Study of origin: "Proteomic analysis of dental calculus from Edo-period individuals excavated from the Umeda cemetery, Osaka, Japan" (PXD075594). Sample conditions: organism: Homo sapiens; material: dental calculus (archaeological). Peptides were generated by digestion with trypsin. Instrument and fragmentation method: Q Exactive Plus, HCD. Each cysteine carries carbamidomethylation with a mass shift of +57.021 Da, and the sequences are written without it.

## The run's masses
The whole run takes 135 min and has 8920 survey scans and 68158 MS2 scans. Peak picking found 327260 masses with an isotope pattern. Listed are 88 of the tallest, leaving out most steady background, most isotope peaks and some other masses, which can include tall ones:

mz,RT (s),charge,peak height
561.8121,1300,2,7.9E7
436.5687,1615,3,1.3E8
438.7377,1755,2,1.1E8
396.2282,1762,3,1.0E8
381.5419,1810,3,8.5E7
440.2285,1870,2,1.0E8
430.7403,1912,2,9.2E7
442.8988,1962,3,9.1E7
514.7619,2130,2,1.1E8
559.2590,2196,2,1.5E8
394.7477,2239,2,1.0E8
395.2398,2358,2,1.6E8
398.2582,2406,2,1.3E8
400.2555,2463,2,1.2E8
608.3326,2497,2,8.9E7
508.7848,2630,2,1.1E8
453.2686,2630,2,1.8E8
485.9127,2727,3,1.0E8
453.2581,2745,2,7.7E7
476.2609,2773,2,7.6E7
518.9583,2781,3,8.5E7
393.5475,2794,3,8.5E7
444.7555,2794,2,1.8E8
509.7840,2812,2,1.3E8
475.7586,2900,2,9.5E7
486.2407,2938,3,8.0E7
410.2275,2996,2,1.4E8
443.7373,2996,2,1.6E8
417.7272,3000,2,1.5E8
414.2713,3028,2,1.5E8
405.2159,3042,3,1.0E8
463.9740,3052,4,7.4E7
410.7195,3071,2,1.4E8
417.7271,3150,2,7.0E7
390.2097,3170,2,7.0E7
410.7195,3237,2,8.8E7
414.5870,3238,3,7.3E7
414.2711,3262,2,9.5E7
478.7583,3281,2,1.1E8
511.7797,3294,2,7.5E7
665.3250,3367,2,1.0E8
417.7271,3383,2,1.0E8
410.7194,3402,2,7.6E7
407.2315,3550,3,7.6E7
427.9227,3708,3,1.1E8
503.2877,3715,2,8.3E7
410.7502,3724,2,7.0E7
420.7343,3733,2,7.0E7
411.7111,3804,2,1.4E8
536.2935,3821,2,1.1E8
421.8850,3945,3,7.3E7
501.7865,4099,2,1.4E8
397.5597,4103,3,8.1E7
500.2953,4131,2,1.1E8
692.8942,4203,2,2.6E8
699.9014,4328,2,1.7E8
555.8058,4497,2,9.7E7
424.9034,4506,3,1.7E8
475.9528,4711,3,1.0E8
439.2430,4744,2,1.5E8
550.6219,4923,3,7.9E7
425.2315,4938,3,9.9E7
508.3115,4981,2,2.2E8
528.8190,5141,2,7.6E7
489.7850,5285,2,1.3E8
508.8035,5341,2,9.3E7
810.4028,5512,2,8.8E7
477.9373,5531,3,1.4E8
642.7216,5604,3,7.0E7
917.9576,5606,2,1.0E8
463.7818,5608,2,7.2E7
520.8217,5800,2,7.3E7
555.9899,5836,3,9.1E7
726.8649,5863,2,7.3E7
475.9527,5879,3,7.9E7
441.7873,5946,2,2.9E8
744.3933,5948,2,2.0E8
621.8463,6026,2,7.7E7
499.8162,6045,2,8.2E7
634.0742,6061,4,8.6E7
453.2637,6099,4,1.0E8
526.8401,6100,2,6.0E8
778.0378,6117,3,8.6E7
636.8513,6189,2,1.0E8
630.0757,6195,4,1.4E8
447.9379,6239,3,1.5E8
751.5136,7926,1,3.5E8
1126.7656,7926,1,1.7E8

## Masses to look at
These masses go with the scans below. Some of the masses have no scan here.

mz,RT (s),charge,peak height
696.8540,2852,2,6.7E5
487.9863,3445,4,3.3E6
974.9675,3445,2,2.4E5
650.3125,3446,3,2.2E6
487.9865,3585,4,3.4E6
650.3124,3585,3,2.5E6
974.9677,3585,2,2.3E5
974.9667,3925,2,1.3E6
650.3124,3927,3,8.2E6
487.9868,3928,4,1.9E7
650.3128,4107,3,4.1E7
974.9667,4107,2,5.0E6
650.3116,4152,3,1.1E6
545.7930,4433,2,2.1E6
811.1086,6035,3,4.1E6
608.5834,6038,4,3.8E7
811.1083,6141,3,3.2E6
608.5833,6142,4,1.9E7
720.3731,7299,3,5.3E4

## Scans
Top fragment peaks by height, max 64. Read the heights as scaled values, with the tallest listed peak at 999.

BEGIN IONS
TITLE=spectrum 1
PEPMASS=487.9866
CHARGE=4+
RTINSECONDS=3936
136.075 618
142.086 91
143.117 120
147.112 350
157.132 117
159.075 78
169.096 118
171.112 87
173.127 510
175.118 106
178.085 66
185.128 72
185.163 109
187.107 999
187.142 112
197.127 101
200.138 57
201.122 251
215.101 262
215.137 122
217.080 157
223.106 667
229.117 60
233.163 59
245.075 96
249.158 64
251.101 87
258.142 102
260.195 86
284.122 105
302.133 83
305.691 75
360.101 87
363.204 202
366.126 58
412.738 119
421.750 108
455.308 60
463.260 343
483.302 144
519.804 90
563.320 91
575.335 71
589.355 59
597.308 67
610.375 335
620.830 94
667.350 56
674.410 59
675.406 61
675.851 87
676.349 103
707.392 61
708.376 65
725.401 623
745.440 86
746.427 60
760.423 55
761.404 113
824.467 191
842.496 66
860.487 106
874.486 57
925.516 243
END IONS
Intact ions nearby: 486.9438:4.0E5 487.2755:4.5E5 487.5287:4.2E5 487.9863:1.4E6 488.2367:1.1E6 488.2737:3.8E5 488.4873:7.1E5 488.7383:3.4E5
Fragment assignments:
136.075 Y immonium
147.112 y1
173.127 internal SI-CO
187.107 a2
187.142 internal IT-CO
197.127 internal IT-H2O
200.138 y3-NH3^2+
201.122 internal SI
215.101 b2
215.137 internal IT
217.080 internal DE-CO
223.106 internal SY-CO
245.075 internal DE
251.101 internal SY
260.195 y2
284.122 b3-H2O
302.133 b3
305.691 y5^2+
360.101 internal DED
363.204 y6^2+
366.126 internal SYD
412.738 y7^2+
463.260 y8^2+
519.804 y9^2+
563.320 y10^2+
610.375 y5
620.830 y11^2+
676.349 y12-H2O^2+
707.392 y6-H2O
708.376 y6-NH3
725.401 y6
824.467 y7
925.516 y8
Assignment: DVSYDEDSITVDGHRIK
Match confidence: firm

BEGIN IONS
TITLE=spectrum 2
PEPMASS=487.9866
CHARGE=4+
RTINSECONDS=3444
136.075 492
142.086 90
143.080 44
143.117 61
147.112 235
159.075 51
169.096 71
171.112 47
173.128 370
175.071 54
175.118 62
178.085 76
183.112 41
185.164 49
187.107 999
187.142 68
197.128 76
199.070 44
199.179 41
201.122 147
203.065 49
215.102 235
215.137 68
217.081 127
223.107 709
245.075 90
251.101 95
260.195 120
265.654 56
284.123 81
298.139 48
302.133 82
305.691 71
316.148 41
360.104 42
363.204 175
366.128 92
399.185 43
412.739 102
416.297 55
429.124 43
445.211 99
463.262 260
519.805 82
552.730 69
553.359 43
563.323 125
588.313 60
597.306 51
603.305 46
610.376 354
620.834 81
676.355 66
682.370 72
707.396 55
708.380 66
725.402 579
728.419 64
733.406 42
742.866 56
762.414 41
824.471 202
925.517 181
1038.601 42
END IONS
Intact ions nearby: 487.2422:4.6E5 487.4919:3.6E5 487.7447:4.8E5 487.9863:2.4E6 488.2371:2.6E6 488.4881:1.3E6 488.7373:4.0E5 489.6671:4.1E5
Same precursor as scan 1, but 8 min earlier. The peaks in common include that scan's y6^2+, y7, y7^2+, y8, y8^2+, y9^2+, y10^2+ and y11^2+.
Fragment assignments:
136.075 Y immonium
147.112 y1
173.128 internal SI-CO
175.071 internal DS-CO
183.112 internal SI-H2O
187.107 a2
187.142 internal IT-CO
197.128 internal IT-H2O
201.122 internal SI
203.065 internal DS
215.102 b2
215.137 internal IT
217.081 internal DE-CO
223.107 internal SY-CO
245.075 internal DE
251.101 internal SY
260.195 y2
284.123 b3-H2O
298.139 internal DSI-H2O
302.133 b3
305.691 y5^2+
316.148 internal DSI
360.104 internal DED
363.204 y6^2+
366.128 internal SYD
412.739 y7^2+
416.297 y3
463.262 y8^2+
519.805 y9^2+
553.359 y4
563.323 y10^2+
610.376 y5
620.834 y11^2+
676.355 y12-H2O^2+
707.396 y6-H2O
708.380 y6-NH3
725.402 y6
742.866 y13^2+
824.471 y7
925.517 y8
1038.601 y9
Assignment: DVSYDEDSITVDGHRIK
Match confidence: firm

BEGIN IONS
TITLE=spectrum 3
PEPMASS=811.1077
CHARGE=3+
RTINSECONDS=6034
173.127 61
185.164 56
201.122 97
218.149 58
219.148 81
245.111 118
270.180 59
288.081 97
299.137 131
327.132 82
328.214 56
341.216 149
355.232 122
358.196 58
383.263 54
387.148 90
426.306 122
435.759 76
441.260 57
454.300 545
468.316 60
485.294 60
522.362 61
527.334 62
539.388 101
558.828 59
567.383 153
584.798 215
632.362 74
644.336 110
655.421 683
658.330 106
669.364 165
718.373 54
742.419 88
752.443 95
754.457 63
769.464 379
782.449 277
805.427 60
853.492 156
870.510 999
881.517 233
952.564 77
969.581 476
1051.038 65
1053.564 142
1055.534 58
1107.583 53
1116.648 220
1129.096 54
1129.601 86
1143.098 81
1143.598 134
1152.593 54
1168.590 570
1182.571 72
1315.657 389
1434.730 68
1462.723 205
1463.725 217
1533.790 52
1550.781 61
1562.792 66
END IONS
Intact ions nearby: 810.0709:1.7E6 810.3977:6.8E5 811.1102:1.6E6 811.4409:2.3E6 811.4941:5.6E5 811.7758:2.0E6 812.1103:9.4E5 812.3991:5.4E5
Fragment assignments:
201.122 y2-NH3
218.149 y2
270.180 internal IVG
288.081 internal GDD
328.214 y6^2+
341.216 internal VQI
387.148 internal VGDD
435.759 y8^2+
441.260 b8^2+
485.294 y9^2+
558.828 y10^2+
584.798 b11^2+
632.362 y11^2+
655.421 y6
658.330 b12^2+
669.364 b6
752.443 y7-NH3
754.457 a7
769.464 y7
782.449 b7
805.427 p-NH3^3+
853.492 y8-NH3
870.510 y8
881.517 b8
969.581 y9
1051.038 b19^2+
1053.564 b10
1107.583 b20^2+
1116.648 y10
1143.098 b21^2+
1143.598 b21^2+ M+1
1168.590 b11
1315.657 b12
1434.730 a13
1462.723 b13
1463.725 b13 M+1
1550.781 y14
Assignment: IGDRVQIVGDDFFVTNPARLAK
Match confidence: firm

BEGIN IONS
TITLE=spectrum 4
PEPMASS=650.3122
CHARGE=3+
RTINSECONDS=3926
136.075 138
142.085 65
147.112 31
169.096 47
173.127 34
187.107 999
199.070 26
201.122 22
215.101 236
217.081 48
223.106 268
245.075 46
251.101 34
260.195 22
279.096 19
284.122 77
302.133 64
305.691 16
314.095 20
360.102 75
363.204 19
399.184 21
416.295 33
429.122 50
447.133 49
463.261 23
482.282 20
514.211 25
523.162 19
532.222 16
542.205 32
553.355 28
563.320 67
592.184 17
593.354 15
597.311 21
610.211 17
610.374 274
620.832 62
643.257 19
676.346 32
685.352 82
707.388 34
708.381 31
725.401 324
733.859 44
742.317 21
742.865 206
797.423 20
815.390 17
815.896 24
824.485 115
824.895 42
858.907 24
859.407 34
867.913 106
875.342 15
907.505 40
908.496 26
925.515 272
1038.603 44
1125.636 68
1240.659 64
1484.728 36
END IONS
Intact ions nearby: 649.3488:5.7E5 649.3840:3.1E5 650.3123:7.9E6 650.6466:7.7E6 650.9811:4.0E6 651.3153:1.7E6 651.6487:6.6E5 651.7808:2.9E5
Same neutral mass as scan 1, in a different charge state and at about the same time. Recurring here: that scan's y5, y5^2+, y6, y6^2+, y8, y8^2+, y10^2+ and y11^2+.
Fragment assignments:
136.075 Y immonium
147.112 y1
173.127 internal SI-CO
187.107 a2
201.122 internal SI
215.101 b2
217.081 internal DE-CO
223.106 internal SY-CO
245.075 internal DE
251.101 internal SY
260.195 y2
279.096 internal YD
284.122 b3-H2O
302.133 b3
305.691 y5^2+
360.102 internal DED
363.204 y6^2+
416.295 y3
447.133 internal DEDS
463.261 y8^2+
523.162 internal YDED
553.355 y4
563.320 y10^2+
593.354 y5-NH3
610.374 y5
620.832 y11^2+
676.346 y12-H2O^2+
685.352 y12^2+
707.388 y6-H2O
708.381 y6-NH3
725.401 y6
733.859 y13-H2O^2+
742.865 y13^2+
815.390 y14-H2O^2+
815.896 y14-H2O^2+ M+1
858.907 y15-H2O^2+
859.407 y15-NH3^2+
867.913 y15^2+
907.505 y8-H2O
908.496 y8-NH3
925.515 y8
1038.603 y9
1125.636 y10
1240.659 y11
1484.728 y13
Assignment: DVSYDEDSITVDGHRIK
Match confidence: firm

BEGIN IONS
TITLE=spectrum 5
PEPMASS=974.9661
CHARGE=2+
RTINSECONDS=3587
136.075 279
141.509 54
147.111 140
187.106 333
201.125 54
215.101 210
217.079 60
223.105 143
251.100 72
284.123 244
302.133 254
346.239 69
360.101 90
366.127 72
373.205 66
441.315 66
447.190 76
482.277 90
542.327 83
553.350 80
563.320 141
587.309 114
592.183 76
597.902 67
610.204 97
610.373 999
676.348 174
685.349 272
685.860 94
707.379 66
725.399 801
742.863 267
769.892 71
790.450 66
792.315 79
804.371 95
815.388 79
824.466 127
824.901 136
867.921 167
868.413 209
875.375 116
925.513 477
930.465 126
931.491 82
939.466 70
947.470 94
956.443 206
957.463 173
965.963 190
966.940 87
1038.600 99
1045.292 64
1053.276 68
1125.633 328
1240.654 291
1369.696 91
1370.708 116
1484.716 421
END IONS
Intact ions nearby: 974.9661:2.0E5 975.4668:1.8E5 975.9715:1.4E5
Same neutral mass as scan 1, at another charge, but 6 min earlier. Shared peaks include scan 1's b2, b3, y1, y5, y6, y7, y8 and y10^2+.
Fragment assignments:
136.075 Y immonium
147.111 y1
187.106 a2
215.101 b2
223.105 internal SY-CO
251.100 internal SY
284.123 b3-H2O
302.133 b3
360.101 internal DED
366.127 internal SYD
447.190 b4-H2O
553.350 y4
563.320 y10^2+
610.373 y5
676.348 y12-H2O^2+
685.349 y12^2+
707.379 y6-H2O
725.399 y6
742.863 y13^2+
815.388 y14-H2O^2+
824.466 y7
867.921 y15^2+
925.513 y8
965.963 p-H2O^2+
1038.600 y9
1125.633 y10
1240.654 y11
1369.696 y12
1370.708 y12 M+1
1484.716 y13
Assignment: DVSYDEDSITVDGHRIK
Match confidence: firm

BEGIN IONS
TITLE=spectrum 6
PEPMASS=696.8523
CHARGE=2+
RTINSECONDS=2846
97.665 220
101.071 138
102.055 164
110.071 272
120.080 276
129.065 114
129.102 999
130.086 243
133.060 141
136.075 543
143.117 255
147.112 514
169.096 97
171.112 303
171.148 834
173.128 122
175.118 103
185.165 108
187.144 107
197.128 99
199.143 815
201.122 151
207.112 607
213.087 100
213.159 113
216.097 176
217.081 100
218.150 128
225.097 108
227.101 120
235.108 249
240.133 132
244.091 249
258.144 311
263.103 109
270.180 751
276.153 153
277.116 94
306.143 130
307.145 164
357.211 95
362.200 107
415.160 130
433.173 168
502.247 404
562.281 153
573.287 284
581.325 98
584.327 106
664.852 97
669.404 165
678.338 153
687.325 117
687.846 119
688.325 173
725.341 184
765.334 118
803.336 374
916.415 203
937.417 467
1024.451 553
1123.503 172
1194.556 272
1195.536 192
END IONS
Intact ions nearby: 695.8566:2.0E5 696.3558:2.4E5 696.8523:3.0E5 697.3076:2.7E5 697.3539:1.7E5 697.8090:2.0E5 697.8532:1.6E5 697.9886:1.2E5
Fragment assignments: nothing assigned
Assignment: unidentified

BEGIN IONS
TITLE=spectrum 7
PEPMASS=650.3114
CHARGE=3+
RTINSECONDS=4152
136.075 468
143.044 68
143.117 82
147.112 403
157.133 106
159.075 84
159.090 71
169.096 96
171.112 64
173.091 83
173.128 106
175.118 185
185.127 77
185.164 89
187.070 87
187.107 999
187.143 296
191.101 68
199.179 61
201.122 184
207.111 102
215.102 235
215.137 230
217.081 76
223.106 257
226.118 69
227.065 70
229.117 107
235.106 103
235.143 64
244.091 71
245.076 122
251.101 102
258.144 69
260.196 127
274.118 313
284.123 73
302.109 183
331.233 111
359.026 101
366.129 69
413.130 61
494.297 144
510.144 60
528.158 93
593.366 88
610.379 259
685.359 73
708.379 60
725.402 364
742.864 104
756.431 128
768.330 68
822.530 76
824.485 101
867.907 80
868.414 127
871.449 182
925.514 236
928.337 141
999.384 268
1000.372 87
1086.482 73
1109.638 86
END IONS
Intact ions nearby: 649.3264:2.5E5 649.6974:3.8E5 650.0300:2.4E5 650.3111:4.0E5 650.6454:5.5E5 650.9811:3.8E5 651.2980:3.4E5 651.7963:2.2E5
Same precursor as scan 4, but 4 min later. Recurring here: that scan's y1, y2, y5, y6, y8, y12^2+, y13^2+ and y15^2+.
Fragment assignments:
136.075 Y immonium
147.112 y1
187.107 a2
215.102 b2
260.196 y2
284.123 b3-H2O
366.129 internal SYD
610.379 y5
685.359 y12^2+
708.379 y6-NH3
725.402 y6
742.864 y13^2+
824.485 y7
867.907 y15^2+
868.414 y15^2+ M+1
925.514 y8
Assignment: DVSYDEDSITVDGHRIK
Match confidence: firm

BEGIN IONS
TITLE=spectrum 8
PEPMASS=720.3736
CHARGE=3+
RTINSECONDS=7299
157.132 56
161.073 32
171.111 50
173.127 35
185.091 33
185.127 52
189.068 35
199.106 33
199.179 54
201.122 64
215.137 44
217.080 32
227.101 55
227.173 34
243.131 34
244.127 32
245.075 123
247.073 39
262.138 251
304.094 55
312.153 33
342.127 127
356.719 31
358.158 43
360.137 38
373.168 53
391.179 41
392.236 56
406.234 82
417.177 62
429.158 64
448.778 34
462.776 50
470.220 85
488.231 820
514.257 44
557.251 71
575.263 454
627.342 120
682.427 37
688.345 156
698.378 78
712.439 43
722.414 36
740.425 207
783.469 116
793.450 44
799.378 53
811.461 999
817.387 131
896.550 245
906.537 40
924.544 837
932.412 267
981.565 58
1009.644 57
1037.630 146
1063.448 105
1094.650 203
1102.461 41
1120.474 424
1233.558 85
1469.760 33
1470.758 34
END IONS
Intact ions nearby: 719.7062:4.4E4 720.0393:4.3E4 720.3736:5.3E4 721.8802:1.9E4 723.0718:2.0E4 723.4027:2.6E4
Fragment assignments:
157.132 internal IA-CO
161.073 internal GM-CO
171.111 internal LG
173.127 internal LS-CO
185.091 internal SP
185.127 internal IA
189.068 internal GM
199.106 internal PE-CO
199.179 internal II-CO
201.122 internal LS
215.137 a2
217.080 internal DE-CO
227.101 internal PE
227.173 internal II
243.131 b2
244.127 y2-H2O
245.075 internal DE
247.073 internal MD
262.138 y2
304.094 internal GMD
342.127 internal PED
358.158 internal DEL
373.168 y3-H2O
391.179 y3
406.234 b7^2+
417.177 internal LGMD
429.158 internal SPED
462.776 b8^2+
470.220 y4-H2O
488.231 y4
514.257 b4
557.251 y5-H2O
575.263 y5
627.342 b5
688.345 y6
722.414 b6-H2O
740.425 b6
783.469 a7
793.450 b7-H2O
799.378 y7-H2O
811.461 b7
817.387 y7
896.550 a8
906.537 b8-H2O
924.544 b8
932.412 y8
1037.630 b9
1063.448 y9
1094.650 b10
1102.461 y10-H2O
1120.474 y10
1233.558 y11
1469.760 b13
1470.758 b13 M+1
Assignment: ELRDIIAILGMDELSPEDK at M+2
Match confidence: fair
Alternative assignments: ELRDIIALLGMDELSPEDK at M+2 - speculative
Mass alone cannot separate the I and L versions.

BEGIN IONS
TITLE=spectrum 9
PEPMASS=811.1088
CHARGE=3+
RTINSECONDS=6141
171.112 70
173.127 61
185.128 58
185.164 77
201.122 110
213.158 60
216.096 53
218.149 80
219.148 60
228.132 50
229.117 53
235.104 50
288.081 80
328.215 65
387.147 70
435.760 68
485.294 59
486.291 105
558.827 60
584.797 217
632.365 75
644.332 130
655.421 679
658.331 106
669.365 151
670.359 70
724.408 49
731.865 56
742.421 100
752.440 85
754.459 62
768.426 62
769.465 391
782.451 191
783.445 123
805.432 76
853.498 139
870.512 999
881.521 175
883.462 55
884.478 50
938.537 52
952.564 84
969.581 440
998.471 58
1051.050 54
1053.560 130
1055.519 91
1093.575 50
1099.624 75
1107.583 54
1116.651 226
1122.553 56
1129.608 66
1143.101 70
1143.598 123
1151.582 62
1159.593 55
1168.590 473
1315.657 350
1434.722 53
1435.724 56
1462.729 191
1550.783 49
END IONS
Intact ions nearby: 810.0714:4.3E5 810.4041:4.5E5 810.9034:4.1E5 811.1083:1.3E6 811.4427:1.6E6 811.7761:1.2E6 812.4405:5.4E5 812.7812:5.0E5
Same precursor as scan 3, but 2 min later. The peaks in common include scan 3's y8, y8^2+, y9, y9^2+, y10, y10^2+, y11^2+ and y14.
Fragment assignments:
171.112 b2
185.128 internal LA
185.164 internal IV-CO
201.122 y2-NH3
213.158 internal IV
216.096 internal TN
218.149 y2
228.132 internal VQ
288.081 internal GDD
328.215 y6^2+
387.147 internal VGDD
435.760 y8^2+
485.294 y9^2+
558.827 y10^2+
584.797 b11^2+
632.365 y11^2+
655.421 y6
658.331 b12^2+
669.365 b6
731.865 b13^2+
752.440 y7-NH3
769.465 y7
782.451 b7
805.432 p-NH3^3+
870.512 y8
881.521 b8
938.537 b9
969.581 y9
1051.050 b19^2+
1053.560 b10
1099.624 y10-NH3
1107.583 b20^2+
1116.651 y10
1143.101 b21^2+
1143.598 b21^2+ M+1
1168.590 b11
1315.657 b12
1434.722 a13
1435.724 a13 M+1
1462.729 b13
1550.783 y14
Assignment: IGDRVQIVGDDFFVTNPARLAK
Match confidence: firm

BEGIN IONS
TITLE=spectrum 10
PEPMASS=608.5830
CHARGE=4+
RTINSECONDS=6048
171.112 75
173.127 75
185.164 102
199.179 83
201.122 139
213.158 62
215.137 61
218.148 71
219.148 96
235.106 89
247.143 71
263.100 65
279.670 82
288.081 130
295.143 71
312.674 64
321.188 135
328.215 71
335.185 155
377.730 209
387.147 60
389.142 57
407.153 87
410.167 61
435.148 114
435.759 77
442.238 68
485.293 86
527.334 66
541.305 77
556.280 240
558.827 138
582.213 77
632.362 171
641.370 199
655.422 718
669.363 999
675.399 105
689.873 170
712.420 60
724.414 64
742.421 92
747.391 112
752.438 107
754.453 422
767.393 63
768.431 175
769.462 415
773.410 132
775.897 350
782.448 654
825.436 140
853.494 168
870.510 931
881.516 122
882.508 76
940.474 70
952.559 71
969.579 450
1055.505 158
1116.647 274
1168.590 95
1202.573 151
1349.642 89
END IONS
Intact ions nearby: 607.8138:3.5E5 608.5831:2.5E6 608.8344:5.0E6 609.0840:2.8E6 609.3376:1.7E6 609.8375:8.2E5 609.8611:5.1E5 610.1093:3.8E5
Same neutral mass as scan 3, at another charge and at about the same time. Shared peaks include scan 3's y7, y8, y8^2+, y9, y9^2+, y10, y10^2+ and y11^2+.
Fragment assignments:
171.112 b2
185.164 internal IV-CO
201.122 y2-NH3
213.158 internal IV
218.148 y2
219.148 y6^3+
235.106 internal DF-CO
247.143 internal FV
263.100 internal DF
288.081 internal GDD
295.143 internal FF
328.215 y6^2+
335.185 b6^2+
387.147 internal VGDD
410.167 internal DFF
435.148 internal GDDF
435.759 y8^2+
442.238 b4
485.293 y9^2+
541.305 b5
558.827 y10^2+
632.362 y11^2+
641.370 a6
655.422 y6
669.363 b6
689.873 y12^2+
747.391 y13^2+
752.438 y7-NH3
754.453 a7
767.393 y14-NH3^2+
769.462 y7
773.410 y21^3+
775.897 y14^2+
782.448 b7
825.436 y15^2+
853.494 y8-NH3
870.510 y8
881.516 b8
952.559 y9-NH3
969.579 y9
1116.647 y10
1168.590 b11
Assignment: IGDRVQIVGDDFFVTNPARLAK
Match confidence: firm

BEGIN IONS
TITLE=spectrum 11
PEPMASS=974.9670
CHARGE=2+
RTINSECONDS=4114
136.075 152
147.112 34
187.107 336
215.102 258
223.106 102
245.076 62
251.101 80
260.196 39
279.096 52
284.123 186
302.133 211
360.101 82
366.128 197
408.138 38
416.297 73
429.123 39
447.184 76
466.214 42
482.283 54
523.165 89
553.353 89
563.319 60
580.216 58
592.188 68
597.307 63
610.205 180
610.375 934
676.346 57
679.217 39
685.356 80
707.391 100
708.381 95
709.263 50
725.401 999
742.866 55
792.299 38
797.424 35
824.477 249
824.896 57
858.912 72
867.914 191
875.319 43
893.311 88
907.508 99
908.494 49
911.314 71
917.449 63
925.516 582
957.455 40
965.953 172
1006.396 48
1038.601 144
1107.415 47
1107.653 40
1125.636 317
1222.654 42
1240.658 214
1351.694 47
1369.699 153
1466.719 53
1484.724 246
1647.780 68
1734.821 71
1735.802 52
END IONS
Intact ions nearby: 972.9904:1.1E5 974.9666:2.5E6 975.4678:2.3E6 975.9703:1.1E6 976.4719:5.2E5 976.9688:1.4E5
The same precursor as scan 5, but 9 min later. Recurring here: scan 5's y10, y10^2+, y11, y12, y12^2+, y13, y13^2+ and y15^2+.
Fragment assignments:
136.075 Y immonium
147.112 y1
187.107 a2
215.102 b2
223.106 internal SY-CO
245.076 internal DE
251.101 internal SY
260.196 y2
279.096 internal YD
284.123 b3-H2O
302.133 b3
360.101 internal DED
366.128 internal SYD
408.138 internal YDE
416.297 y3
447.184 b4-H2O
466.214 internal DGHR
523.165 internal YDED
553.353 y4
563.319 y10^2+
580.216 b5
610.375 y5
676.346 y12-H2O^2+
685.356 y12^2+
707.391 y6-H2O
708.381 y6-NH3
709.263 b6
725.401 y6
742.866 y13^2+
824.477 y7
858.912 y15-H2O^2+
867.914 y15^2+
893.311 b8-H2O
907.508 y8-H2O
908.494 y8-NH3
911.314 b8
917.449 y16^2+
925.516 y8
965.953 p-H2O^2+
1006.396 b9-H2O
1038.601 y9
1125.636 y10
1222.654 y11-H2O
1240.658 y11
1351.694 y12-H2O
1369.699 y12
1466.719 y13-H2O
1484.724 y13
1647.780 y14
1734.821 y15
Assignment: DVSYDEDSITVDGHRIK
Match confidence: firm

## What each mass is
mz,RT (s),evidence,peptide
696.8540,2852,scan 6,unassigned
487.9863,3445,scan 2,DVSYDEDSITVDGHRIK
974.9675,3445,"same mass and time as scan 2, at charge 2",DVSYDEDSITVDGHRIK
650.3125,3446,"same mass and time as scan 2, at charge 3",DVSYDEDSITVDGHRIK
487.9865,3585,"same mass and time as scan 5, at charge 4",DVSYDEDSITVDGHRIK
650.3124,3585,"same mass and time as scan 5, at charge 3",DVSYDEDSITVDGHRIK
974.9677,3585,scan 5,DVSYDEDSITVDGHRIK
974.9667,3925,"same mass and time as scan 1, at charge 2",DVSYDEDSITVDGHRIK
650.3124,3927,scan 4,DVSYDEDSITVDGHRIK
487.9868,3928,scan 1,DVSYDEDSITVDGHRIK
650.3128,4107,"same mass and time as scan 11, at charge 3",DVSYDEDSITVDGHRIK
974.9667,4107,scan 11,DVSYDEDSITVDGHRIK
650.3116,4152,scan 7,DVSYDEDSITVDGHRIK
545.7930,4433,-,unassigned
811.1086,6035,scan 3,IGDRVQIVGDDFFVTNPARLAK
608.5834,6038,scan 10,IGDRVQIVGDDFFVTNPARLAK
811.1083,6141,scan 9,IGDRVQIVGDDFFVTNPARLAK
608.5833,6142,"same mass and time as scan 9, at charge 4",IGDRVQIVGDDFFVTNPARLAK
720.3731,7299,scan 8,ELRDIIAILGMDELSPEDK at M+2 (I or L uncertain)